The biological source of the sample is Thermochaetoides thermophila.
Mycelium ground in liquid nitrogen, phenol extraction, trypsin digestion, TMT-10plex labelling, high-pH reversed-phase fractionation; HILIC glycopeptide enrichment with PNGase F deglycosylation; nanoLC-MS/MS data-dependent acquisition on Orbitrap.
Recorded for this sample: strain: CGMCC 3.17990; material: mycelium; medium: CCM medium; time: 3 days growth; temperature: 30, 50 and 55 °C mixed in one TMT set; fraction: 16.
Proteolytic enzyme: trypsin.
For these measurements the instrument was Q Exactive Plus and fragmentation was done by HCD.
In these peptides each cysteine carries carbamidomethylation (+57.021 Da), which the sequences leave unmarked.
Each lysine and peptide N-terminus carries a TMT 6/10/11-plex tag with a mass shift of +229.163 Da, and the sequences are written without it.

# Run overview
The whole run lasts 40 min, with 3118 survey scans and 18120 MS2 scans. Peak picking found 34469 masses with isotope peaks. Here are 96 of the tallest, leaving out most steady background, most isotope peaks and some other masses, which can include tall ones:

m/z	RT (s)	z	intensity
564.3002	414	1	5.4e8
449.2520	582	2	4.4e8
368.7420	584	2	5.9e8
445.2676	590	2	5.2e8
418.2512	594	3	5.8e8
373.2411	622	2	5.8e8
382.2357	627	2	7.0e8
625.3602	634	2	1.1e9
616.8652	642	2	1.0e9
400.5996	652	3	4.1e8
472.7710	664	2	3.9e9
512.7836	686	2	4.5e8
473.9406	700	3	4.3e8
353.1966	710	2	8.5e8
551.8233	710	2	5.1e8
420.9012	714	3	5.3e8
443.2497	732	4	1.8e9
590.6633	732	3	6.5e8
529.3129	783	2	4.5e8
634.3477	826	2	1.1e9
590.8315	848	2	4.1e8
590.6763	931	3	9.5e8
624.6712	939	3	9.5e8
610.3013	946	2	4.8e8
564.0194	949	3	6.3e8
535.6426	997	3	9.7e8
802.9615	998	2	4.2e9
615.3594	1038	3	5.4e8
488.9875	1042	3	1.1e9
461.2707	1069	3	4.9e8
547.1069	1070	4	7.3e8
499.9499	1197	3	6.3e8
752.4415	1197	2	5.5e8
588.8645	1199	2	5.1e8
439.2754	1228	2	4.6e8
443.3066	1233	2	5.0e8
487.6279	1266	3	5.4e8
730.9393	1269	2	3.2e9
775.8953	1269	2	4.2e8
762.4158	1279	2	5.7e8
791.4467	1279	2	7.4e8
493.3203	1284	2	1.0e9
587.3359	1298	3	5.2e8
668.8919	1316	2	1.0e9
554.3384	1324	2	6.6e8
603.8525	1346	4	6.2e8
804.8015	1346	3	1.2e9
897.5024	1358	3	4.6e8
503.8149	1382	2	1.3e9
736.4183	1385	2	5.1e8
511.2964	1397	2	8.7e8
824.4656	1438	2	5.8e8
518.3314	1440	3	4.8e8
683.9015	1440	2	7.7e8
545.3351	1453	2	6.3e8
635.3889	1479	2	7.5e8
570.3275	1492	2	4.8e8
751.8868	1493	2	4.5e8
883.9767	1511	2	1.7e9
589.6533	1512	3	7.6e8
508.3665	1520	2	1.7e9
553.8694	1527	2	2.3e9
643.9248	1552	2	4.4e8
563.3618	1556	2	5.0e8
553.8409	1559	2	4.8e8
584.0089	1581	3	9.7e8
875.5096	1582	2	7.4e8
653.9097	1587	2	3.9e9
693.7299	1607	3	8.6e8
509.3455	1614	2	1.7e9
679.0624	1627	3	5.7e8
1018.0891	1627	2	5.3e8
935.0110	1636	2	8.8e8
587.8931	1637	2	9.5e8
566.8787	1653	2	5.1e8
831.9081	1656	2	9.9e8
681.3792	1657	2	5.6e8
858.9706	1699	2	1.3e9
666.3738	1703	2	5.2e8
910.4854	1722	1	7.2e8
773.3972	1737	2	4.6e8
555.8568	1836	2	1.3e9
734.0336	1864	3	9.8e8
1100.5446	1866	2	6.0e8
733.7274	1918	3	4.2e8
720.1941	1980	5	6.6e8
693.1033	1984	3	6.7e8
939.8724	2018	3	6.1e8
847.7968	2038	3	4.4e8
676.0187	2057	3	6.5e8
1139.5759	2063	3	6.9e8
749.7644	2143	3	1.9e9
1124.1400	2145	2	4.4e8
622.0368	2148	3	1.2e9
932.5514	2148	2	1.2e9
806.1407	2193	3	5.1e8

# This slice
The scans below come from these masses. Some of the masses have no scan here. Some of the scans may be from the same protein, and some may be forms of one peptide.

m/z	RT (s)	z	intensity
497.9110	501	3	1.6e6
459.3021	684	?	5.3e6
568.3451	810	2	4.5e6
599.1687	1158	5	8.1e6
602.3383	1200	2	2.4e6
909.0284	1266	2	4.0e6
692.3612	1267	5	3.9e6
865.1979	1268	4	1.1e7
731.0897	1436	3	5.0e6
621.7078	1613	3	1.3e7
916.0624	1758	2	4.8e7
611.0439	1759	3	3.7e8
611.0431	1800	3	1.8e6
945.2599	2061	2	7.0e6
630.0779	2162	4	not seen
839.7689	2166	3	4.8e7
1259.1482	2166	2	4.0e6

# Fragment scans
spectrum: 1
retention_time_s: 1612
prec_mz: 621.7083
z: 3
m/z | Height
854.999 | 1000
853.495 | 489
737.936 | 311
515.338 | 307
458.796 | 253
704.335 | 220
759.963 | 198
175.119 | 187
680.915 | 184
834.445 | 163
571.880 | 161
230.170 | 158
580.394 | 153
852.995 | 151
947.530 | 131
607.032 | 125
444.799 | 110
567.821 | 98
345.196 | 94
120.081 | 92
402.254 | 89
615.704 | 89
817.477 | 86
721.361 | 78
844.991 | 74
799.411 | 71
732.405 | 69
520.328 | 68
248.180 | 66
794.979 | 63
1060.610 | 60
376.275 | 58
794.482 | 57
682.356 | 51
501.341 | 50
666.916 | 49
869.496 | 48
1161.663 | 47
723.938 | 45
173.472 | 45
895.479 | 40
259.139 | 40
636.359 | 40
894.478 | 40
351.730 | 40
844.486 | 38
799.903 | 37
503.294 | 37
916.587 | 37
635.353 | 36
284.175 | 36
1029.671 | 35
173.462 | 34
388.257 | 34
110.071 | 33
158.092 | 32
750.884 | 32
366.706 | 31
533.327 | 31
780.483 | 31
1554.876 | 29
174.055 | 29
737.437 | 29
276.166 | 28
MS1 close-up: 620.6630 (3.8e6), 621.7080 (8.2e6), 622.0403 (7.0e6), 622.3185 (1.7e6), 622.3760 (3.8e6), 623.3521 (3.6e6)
Best candidate: DKTLIIW[+31.9898]NLTR
Match probability: 0.90
Other candidates: none close
Source protein: Putative guanine nucleotide-binding protein (CTHT_0047160, G0S9U0, Chaetomium thermophilum)
Ions assigned:
y1 +R: 175.12
y2 +T: 276.17
y4 +NL: 503.29
y5 +W[+31.9898]: 721.36
y6 +I: 834.45
y7 +I: 947.53
y8 +L: 1060.61
y9 +T: 1161.66
y10^2 +K: 759.96
b1 +D: 345.20
b2^2 +K: 351.73
b3^2 +T: 402.25
b4 +L: 916.59
b4^2: 458.80
b5 +I: 1029.67
b5^2: 515.34
b6^2 +I: 571.88
b7^2 +W[+31.9898]: 680.92
b8^2 +N: 737.94
b9^2 +L: 794.48
y1-NH3: 158.09
y2-NH3: 259.14
y5-NH3: 704.34
precursor-H2O^3: 615.70
cleaved tag: 230.17
b9^2 M+1: 794.98

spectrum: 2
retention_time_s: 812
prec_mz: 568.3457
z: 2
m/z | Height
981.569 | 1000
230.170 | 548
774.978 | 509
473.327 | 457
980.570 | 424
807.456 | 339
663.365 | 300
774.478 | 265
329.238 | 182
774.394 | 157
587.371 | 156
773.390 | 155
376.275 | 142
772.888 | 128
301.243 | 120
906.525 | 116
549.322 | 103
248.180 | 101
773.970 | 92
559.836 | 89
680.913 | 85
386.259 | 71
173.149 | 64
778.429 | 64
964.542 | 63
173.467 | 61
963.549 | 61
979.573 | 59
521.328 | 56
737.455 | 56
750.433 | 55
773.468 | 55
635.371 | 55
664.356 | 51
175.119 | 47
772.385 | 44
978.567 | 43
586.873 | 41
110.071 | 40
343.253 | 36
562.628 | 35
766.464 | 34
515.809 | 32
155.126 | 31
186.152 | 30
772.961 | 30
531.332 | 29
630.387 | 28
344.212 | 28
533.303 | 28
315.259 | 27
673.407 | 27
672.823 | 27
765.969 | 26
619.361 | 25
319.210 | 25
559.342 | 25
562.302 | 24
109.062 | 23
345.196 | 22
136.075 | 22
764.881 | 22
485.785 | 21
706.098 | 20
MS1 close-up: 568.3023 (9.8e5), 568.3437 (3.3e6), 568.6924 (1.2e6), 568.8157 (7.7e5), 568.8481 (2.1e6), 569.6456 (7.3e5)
Best candidate: no peptide assigned

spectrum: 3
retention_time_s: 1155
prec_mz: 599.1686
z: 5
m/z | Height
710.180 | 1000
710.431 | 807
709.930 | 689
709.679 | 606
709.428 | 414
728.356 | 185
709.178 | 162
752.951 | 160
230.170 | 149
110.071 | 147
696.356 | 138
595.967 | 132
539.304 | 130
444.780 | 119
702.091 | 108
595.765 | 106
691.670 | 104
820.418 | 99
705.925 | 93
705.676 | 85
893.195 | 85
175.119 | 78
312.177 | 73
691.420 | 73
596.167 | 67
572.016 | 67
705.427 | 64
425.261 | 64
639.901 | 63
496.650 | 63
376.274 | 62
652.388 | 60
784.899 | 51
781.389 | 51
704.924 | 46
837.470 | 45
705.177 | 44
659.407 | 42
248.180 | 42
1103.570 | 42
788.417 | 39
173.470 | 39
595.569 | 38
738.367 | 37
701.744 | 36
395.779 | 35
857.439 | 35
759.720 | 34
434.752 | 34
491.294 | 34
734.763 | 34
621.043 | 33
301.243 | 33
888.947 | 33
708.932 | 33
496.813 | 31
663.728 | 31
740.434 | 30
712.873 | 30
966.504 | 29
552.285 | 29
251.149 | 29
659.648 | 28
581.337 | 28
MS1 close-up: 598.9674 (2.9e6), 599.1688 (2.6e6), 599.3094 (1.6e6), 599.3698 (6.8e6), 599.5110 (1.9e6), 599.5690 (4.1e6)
Best candidate: SKVDELKPEFQNVGKK
Match probability: 0.90
Other candidates: none close
Source protein: Putative guanine nucleotide-binding protein (CTHT_0047160, G0S9U0, Chaetomium thermophilum)
Ions assigned:
y1 +K: 376.27
y3^2 +GK: 395.78
y7^2: 639.90
y9^2 +PE: 752.95
y12^3 +ELK: 702.09
y13^3 +D: 740.43
b4^2: 444.78
b7^3 +ELK: 496.65
b9^3 +PE: 572.02
b10^3 +F: 621.04
b11^3 +Q: 663.73
b12^3 +N: 701.74
b13^3 +V: 734.76
precursor-H2O^5: 595.57
precursor-NH3^5: 595.77
cleaved tag: 230.17
precursor-NH3^5 M+1: 595.97
precursor-NH3^5 M+2: 596.17

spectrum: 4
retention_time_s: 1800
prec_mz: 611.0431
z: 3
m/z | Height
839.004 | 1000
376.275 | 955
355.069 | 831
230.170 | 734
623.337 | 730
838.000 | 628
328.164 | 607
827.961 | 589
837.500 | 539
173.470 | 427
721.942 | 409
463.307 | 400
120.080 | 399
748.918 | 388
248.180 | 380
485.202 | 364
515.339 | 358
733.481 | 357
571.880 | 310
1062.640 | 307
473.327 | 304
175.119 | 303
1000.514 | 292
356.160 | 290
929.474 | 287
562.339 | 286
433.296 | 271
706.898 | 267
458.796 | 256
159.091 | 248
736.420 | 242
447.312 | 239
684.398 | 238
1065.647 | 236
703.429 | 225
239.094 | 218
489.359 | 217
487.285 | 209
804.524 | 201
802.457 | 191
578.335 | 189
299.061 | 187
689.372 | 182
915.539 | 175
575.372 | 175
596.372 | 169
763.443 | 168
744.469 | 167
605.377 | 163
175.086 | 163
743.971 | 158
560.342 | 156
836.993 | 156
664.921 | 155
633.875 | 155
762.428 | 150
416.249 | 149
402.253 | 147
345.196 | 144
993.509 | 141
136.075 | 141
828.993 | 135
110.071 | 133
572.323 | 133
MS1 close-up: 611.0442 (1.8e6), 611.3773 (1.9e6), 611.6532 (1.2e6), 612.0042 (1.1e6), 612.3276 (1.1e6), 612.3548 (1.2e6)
Relative to scan 1, the neutral mass is about 32.00 Da lighter. Recurring here: scan 1's b1, b3^2, b4^2, b5^2, b6^2 and y1. Shifted by that mass, divided by the ion's charge: scan 1's b7^2 to 664.92, b8^2 to 721.94, y5 to 689.37, y6 to 802.46, y7 to 915.54.
Best candidate: DKTLIIWNLTR
Match probability: 0.99
Other candidates: none close
Source protein: Putative guanine nucleotide-binding protein (CTHT_0047160, G0S9U0, Chaetomium thermophilum)
Ions assigned:
y1 +R: 175.12
y5: 689.37
y6 +I: 802.46
y7 +I: 915.54
y10^2 +KTL: 743.97
b1 +D: 345.20
b3^2 +KT: 402.25
b4^2 +L: 458.80
b5^2 +I: 515.34
b6^2 +I: 571.88
b7^2 +W: 664.92
b8^2 +N: 721.94
imm. W: 159.09
cleaved tag: 230.17
y10^2 M+1: 744.47

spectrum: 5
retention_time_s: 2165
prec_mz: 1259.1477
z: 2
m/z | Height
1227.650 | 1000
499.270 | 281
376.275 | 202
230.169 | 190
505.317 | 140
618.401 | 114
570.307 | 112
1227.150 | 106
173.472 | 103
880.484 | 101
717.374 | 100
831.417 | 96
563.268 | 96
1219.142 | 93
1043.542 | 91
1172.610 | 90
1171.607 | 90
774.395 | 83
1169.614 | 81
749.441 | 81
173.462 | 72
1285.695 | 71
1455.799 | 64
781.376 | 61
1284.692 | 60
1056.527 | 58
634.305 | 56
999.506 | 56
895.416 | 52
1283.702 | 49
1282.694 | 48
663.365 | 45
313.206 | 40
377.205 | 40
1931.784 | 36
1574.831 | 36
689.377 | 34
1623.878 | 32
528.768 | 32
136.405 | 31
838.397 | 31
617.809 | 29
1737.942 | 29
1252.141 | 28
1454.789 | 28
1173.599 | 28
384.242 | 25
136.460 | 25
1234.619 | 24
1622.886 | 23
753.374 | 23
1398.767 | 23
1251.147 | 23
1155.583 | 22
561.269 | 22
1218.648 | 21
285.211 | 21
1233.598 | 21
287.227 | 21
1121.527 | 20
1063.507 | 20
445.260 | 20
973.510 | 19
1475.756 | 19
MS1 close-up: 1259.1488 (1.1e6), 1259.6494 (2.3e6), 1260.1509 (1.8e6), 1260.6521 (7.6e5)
Best candidate: M[+15.9949]ADAFGGPAGLLQYMMIEK
Match probability: 0.99
Other candidates: none close
Source protein: Band 7 domain-containing protein (CTHT_0019930, G0S372, Chaetomium thermophilum)
Ions assigned:
y1 +K: 376.28
y2 +E: 505.32
y3 +I: 618.40
y4 +M: 749.44
y5 +M: 880.48
y6 +Y: 1043.54
y7 +Q: 1171.61
y8 +L: 1284.69
y10 +GL: 1454.79
y12 +PA: 1622.89
b1 +M[+15.9949]: 377.21
b3 +AD: 563.27
b4 +A: 634.31
b5 +F: 781.38
b6 +G: 838.40
b7 +G: 895.42
b9 +PA: 1063.51
b11 +GL: 1233.60
b2-CH4SO: 384.24
b3-CH4SO: 499.27
b4-CH4SO: 570.31
b5-CH4SO: 717.37
b6-CH4SO: 774.40
b7-CH4SO: 831.42
b9-CH4SO: 999.51
b10-CH4SO: 1056.53
b11-CH4SO: 1169.61
b12-CH4SO: 1282.69
a5: 753.37
precursor-CH4SO^2: 1227.15
cleaved tag: 230.17
y7 M+1: 1172.61
b12-CH4SO M+1: 1283.70
y8 M+1: 1285.70
y12 M+1: 1623.88

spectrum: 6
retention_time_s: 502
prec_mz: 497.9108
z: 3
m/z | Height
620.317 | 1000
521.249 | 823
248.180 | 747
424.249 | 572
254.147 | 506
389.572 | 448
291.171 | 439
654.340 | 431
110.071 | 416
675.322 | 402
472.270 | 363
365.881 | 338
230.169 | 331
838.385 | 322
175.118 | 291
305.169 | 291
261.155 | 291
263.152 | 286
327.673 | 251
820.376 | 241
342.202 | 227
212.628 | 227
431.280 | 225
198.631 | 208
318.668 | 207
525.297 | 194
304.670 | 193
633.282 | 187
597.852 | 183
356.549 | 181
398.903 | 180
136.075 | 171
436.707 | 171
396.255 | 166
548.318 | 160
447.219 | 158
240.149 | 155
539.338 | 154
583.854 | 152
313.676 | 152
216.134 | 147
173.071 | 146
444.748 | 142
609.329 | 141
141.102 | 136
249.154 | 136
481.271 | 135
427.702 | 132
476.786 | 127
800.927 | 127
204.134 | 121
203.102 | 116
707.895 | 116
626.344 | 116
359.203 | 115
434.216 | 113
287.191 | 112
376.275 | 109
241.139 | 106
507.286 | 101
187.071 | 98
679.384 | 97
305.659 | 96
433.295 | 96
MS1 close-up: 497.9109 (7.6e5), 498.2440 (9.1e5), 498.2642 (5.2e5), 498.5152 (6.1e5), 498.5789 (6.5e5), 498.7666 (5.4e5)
Best candidate: GHTEW[+31.9898]VSCVR
Match probability: 0.90
Other candidates: none close
Source protein: Putative guanine nucleotide-binding protein (CTHT_0047160, G0S9U0, Chaetomium thermophilum)
Ions assigned:
y1 +R: 175.12
y3 +CV: 434.22
y4 +S: 521.25
y5 +V: 620.32
y6 +W[+31.9898]: 838.39
b1 +G: 287.19
b2 +H: 424.25
b2^2: 212.63
b3 +T: 525.30
b3^2: 263.15
b4 +E: 654.34
b4^2: 327.67
b5^2 +W[+31.9898]: 436.71
y6-H2O: 820.38
b3-H2O: 507.29
b3-H2O^2: 254.15
b4-H2O^2: 318.67
b5-H2O^2: 427.70
a2: 396.26
a4: 626.34
imm. H: 110.07
cleaved tag: 230.17

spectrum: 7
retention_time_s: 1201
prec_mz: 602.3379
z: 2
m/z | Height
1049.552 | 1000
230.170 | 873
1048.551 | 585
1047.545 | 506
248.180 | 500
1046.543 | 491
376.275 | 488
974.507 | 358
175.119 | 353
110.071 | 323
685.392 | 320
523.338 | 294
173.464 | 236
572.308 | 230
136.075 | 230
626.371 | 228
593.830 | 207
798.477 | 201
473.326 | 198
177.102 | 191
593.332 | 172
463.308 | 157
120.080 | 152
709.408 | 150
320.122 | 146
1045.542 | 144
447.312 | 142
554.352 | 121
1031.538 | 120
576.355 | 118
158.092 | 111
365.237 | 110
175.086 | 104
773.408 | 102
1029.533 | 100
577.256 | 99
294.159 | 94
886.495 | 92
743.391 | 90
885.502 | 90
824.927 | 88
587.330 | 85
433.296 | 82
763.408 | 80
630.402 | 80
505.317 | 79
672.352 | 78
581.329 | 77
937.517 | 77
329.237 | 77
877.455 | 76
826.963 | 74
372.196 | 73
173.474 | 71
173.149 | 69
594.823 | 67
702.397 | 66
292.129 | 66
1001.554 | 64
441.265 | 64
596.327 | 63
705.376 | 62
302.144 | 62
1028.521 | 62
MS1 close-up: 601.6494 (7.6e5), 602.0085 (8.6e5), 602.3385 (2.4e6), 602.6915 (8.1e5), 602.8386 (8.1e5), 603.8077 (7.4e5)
Best candidate: PNMLLSGSR
Match probability: 0.99
Other candidates: none close
Source protein: Putative guanine nucleotide-binding protein (CTHT_0047160, G0S9U0, Chaetomium thermophilum)
Ions assigned:
y1 +R: 175.12
y7: 763.41
y8 +N: 877.46
b2 +PN: 441.27
b3 +M: 572.31
b4 +L: 685.39
b5 +L: 798.48
b6 +S: 885.50
y1-NH3: 158.09
y3-NH3: 302.14
precursor-H2O^2: 593.33
precursor-NH3^2: 593.83
cleaved tag: 230.17

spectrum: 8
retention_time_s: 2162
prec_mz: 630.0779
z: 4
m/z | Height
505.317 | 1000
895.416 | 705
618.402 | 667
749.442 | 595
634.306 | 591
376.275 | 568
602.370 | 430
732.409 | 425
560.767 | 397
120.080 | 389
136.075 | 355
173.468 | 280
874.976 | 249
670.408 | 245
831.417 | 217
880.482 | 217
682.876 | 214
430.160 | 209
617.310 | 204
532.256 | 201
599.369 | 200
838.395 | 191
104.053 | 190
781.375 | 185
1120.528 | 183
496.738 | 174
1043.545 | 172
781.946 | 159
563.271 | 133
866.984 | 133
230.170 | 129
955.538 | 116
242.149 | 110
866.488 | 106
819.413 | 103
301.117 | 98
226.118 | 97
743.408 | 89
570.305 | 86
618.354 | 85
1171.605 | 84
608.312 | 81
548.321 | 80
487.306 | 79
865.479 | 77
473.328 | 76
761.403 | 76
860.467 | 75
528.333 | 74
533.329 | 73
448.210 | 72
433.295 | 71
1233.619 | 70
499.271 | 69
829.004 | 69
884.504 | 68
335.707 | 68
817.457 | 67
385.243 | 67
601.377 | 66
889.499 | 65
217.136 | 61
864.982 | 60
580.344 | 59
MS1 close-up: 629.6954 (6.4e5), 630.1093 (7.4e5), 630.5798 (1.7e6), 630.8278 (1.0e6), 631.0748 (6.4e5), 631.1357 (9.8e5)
Same neutral mass as scan 5, at another charge and at about the same time. Shared peaks include scan 5's b11, y1, y2, y3, y4, y5, y6 and y7.
Best candidate: M[+15.9949]ADAFGGPAGLLQYMMIEK
Match probability: 0.99
Other candidates: none close
Source protein: Band 7 domain-containing protein (CTHT_0019930, G0S372, Chaetomium thermophilum)
Ions assigned:
y1 +K: 376.28
y2 +E: 505.32
y3 +I: 618.40
y4 +M: 749.44
y5 +M: 880.48
y6 +Y: 1043.55
y7 +Q: 1171.61
b3 +M[+15.9949]AD: 563.27
b4 +A: 634.31
b5 +F: 781.38
b6 +G: 838.40
b7 +G: 895.42
b10 +PAG: 1120.53
b11 +L: 1233.62
y2-H2O: 487.31
y3-NH3: 601.38
y4-NH3: 732.41
b3-CH4SO: 499.27
b4-CH4SO: 570.31
b7-CH4SO: 831.42
internal-GPA: 226.12
internal-LQ: 242.15
internal-PAGLLQ: 580.34
imm. M: 104.05
imm. F: 120.08
imm. Y: 136.08
cleaved tag: 230.17

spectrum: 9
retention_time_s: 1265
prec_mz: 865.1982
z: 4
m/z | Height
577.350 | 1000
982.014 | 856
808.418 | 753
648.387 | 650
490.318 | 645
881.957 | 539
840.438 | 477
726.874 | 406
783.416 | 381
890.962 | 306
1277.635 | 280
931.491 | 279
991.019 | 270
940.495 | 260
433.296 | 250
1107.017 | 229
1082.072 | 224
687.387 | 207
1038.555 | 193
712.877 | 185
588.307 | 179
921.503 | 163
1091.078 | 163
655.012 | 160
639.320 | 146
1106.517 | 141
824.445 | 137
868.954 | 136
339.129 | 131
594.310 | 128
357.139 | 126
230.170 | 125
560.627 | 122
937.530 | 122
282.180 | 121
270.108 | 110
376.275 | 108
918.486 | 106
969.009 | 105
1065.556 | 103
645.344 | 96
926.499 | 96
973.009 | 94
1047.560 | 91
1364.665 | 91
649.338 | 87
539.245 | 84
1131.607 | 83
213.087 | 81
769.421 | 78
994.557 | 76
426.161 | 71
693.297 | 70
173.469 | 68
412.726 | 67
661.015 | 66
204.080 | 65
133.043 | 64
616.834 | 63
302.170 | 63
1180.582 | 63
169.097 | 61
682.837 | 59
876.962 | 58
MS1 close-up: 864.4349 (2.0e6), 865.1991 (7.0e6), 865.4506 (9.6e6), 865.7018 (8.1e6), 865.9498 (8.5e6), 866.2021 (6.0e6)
Best candidate: LQTDHIGHTGYINTVTISPDGSLCASGGK
Match probability: 0.99
Other candidates: none close
Source protein: Putative guanine nucleotide-binding protein (CTHT_0047160, G0S9U0, Chaetomium thermophilum)
Ions assigned:
y1 +K: 376.28
y2 +G: 433.30
y3 +G: 490.32
y4 +S: 577.35
y5 +A: 648.39
y6 +C: 808.42
y7 +L: 921.50
y9 +GS: 1065.56
y10 +D: 1180.58
y11 +P: 1277.64
y11^2: 639.32
y12 +S: 1364.67
y12^2: 682.84
b4: 687.39
b5 +H: 824.45
b5^2: 412.73
b6 +I: 937.53
b7 +G: 994.56
b8 +H: 1131.61
b9^2 +T: 616.83
b10^2 +G: 645.34
b11^2 +Y: 726.87
b12^2 +I: 783.42
b13^2 +N: 840.44
b13^3: 560.63
b14^2 +T: 890.96
b14^3: 594.31
b15^2 +V: 940.50
b16^2 +T: 991.02
b16^3: 661.02
b17^2 +I: 1047.56
b18^2 +S: 1091.08
b14-H2O^2: 881.96
b15-H2O^2: 931.49
b16-H2O^2: 982.01
b17-H2O^2: 1038.56
b18-H2O^2: 1082.07
internal-PD: 213.09
internal-PDG: 270.11
internal-TVT: 302.17
internal-SPDG: 357.14
imm. C(cam): 133.04
cleaved tag: 230.17

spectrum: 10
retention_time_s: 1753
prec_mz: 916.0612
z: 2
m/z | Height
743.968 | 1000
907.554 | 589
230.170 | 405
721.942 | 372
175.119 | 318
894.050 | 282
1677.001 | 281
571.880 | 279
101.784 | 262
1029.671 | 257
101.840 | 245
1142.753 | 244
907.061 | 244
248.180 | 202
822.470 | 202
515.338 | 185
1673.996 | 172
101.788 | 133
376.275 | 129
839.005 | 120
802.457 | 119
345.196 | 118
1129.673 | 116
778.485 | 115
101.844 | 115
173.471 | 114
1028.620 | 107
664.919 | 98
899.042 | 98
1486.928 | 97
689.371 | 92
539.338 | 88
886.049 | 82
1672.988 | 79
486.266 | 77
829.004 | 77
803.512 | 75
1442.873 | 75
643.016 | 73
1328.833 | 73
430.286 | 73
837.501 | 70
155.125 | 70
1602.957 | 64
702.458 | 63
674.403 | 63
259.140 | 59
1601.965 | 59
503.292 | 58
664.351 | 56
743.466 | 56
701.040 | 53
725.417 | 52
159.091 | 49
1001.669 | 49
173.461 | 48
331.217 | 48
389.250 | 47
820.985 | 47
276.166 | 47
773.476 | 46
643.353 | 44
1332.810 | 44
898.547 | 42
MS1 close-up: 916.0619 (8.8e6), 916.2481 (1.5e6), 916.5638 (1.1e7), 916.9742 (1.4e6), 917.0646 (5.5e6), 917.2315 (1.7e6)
Same neutral mass as scan 4, at another charge. Shared peaks include that scan's b5^2, b6^2, b7^2, b8^2, y1, y5, y6 and y10^2.
Best candidate: DKTLIIWNLTR
Match probability: 0.99
Other candidates: none close
Source protein: Putative guanine nucleotide-binding protein (CTHT_0047160, G0S9U0, Chaetomium thermophilum)
Ions assigned:
y1 +R: 175.12
y2 +T: 276.17
y3 +L: 389.25
y4 +N: 503.29
y5 +W: 689.37
y6 +I: 802.46
y8 +LI: 1028.62
y9 +T: 1129.67
y10 +K: 1486.93
y10^2: 743.97
b1 +D: 345.20
b2 +K: 702.46
b5 +TLI: 1029.67
b5^2: 515.34
b6 +I: 1142.75
b6^2: 571.88
b7 +W: 1328.83
b7^2: 664.92
b8 +N: 1442.87
b8^2: 721.94
b9^2 +L: 778.49
b10^2 +T: 829.00
y2-NH3: 259.14
y4-NH3: 486.27
a5: 1001.67
precursor-H2O^2: 907.06
precursor-NH3^2: 907.55
imm. W: 159.09
cleaved tag: 230.17

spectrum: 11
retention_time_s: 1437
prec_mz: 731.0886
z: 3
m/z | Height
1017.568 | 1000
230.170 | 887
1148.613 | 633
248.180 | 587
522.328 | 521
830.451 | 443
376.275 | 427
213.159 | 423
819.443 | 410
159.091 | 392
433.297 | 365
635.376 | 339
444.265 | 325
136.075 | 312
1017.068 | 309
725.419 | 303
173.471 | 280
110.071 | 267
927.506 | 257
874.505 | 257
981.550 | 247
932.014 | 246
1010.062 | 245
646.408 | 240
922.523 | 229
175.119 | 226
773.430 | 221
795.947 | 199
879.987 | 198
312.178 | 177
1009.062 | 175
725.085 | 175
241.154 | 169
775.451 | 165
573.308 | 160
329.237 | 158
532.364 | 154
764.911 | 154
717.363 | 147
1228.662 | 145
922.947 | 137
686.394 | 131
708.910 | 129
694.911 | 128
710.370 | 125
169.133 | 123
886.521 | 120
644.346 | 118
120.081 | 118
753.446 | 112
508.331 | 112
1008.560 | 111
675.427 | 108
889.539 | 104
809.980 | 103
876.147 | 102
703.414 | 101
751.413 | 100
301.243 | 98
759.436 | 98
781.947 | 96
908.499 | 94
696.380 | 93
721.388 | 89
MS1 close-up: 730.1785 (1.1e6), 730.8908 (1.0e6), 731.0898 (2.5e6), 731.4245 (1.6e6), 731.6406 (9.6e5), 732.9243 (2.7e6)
Best candidate: VDELKPEFQ[+0.9840]NVGK
Match probability: 0.98
Other candidates: none close
Source protein: Putative guanine nucleotide-binding protein (CTHT_0047160, G0S9U0, Chaetomium thermophilum)
Ions assigned:
y1 +K: 376.28
y2 +G: 433.30
y3 +V: 532.36
y4 +N: 646.41
y5 +Q[+0.9840]: 775.45
y6 +F: 922.52
y8 +PE: 1148.61
y9^2 +K: 753.45
y10^2 +L: 809.98
y11^2 +E: 874.51
y12^2 +D: 932.01
b1 +V: 329.24
b2 +D: 444.27
b3 +E: 573.31
b4 +L: 686.39
b5^2 +K: 522.33
b7^2 +PE: 635.38
b8^2 +F: 708.91
b9^2 +Q[+0.9840]: 773.43
b10^2 +N: 830.45
b11^2 +V: 879.99
b12^2 +G: 908.50
b9-NH3^2: 764.91
a1: 301.24
precursor-H2O^3: 725.09
precursor-NH3^3: 725.42
imm. F: 120.08
cleaved tag: 230.17

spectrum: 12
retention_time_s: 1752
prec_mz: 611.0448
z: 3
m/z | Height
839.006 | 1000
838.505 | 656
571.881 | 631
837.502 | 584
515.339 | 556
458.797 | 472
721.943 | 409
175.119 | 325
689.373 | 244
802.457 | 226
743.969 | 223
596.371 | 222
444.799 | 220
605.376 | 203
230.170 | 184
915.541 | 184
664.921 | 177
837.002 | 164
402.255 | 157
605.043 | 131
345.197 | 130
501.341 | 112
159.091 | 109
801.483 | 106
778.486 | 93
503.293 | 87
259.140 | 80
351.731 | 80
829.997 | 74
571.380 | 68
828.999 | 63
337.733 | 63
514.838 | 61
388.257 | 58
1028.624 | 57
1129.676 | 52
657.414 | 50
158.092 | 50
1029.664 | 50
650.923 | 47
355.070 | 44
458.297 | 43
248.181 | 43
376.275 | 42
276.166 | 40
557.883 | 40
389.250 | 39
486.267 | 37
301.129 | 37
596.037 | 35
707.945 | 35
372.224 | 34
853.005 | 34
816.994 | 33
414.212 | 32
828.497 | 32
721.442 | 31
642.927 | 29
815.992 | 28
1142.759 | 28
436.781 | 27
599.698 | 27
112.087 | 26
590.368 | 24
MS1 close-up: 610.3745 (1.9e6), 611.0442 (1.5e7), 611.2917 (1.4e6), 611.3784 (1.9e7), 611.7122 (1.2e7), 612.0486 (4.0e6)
Same neutral mass as scan 10, at another charge and at about the same time. Recurring here: that scan's y2, y3, y4, y5, y6, y8, y9 and y10^2.
Best candidate: DKTLIIWNLTR
Match probability: 0.99
Other candidates: none close
Source protein: Putative guanine nucleotide-binding protein (CTHT_0047160, G0S9U0, Chaetomium thermophilum)
Ions assigned:
y1 +R: 175.12
y2 +T: 276.17
y3 +L: 389.25
y4 +N: 503.29
y5 +W: 689.37
y6 +I: 802.46
y7 +I: 915.54
y8 +L: 1028.62
y9 +T: 1129.68
y10^2 +K: 743.97
b1 +D: 345.20
b2^2 +K: 351.73
b3^2 +T: 402.26
b4^2 +L: 458.80
b5 +I: 1029.66
b5^2: 515.34
b6 +I: 1142.76
b6^2: 571.88
b7^2 +W: 664.92
b8^2 +N: 721.94
b9^2 +L: 778.49
y1-NH3: 158.09
y2-NH3: 259.14
y3-NH3: 372.22
y4-NH3: 486.27
precursor-H2O^3: 605.04
internal-WN: 301.13
internal-IWN: 414.21
imm. R-NH3: 112.09
imm. W: 159.09
cleaved tag: 230.17
precursor-H2O^3 M+1: 605.38

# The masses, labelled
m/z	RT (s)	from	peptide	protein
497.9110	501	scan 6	GHTEW[+31.9898]VSCVR	Putative guanine nucleotide-binding protein (G0S9U0)
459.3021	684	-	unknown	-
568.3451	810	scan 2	unknown	-
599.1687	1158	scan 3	SKVDELKPEFQNVGKK	Putative guanine nucleotide-binding protein (G0S9U0)
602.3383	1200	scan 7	PNMLLSGSR	Putative guanine nucleotide-binding protein (G0S9U0)
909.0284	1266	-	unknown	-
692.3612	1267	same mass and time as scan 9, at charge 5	LQTDHIGHTGYINTVTISPDGSLCASGGK	Putative guanine nucleotide-binding protein (G0S9U0)
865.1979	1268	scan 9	LQTDHIGHTGYINTVTISPDGSLCASGGK	Putative guanine nucleotide-binding protein (G0S9U0)
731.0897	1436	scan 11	VDELKPEFQ[+0.9840]NVGK	Putative guanine nucleotide-binding protein (G0S9U0)
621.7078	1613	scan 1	DKTLIIW[+31.9898]NLTR	Putative guanine nucleotide-binding protein (G0S9U0)
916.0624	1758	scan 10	DKTLIIWNLTR	Putative guanine nucleotide-binding protein (G0S9U0)
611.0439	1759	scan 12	DKTLIIWNLTR	Putative guanine nucleotide-binding protein (G0S9U0)
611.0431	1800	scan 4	DKTLIIWNLTR	Putative guanine nucleotide-binding protein (G0S9U0)
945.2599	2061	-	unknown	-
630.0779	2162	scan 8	M[+15.9949]ADAFGGPAGLLQYMMIEK	Band 7 domain-containing protein (G0S372)
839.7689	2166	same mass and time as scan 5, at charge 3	M[+15.9949]ADAFGGPAGLLQYMMIEK	Band 7 domain-containing protein (G0S372)
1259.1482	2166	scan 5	M[+15.9949]ADAFGGPAGLLQYMMIEK	Band 7 domain-containing protein (G0S372)

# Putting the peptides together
- Scans 1, 3, 4, 6, 7, 9, 10, 11 and 12: 6 peptides of Putative guanine nucleotide-binding protein (CTHT_0047160, G0S9U0, Chaetomium thermophilum). These scans cover residues 28-47, 146-155, 184-212 and 265-280 of its 316 residues.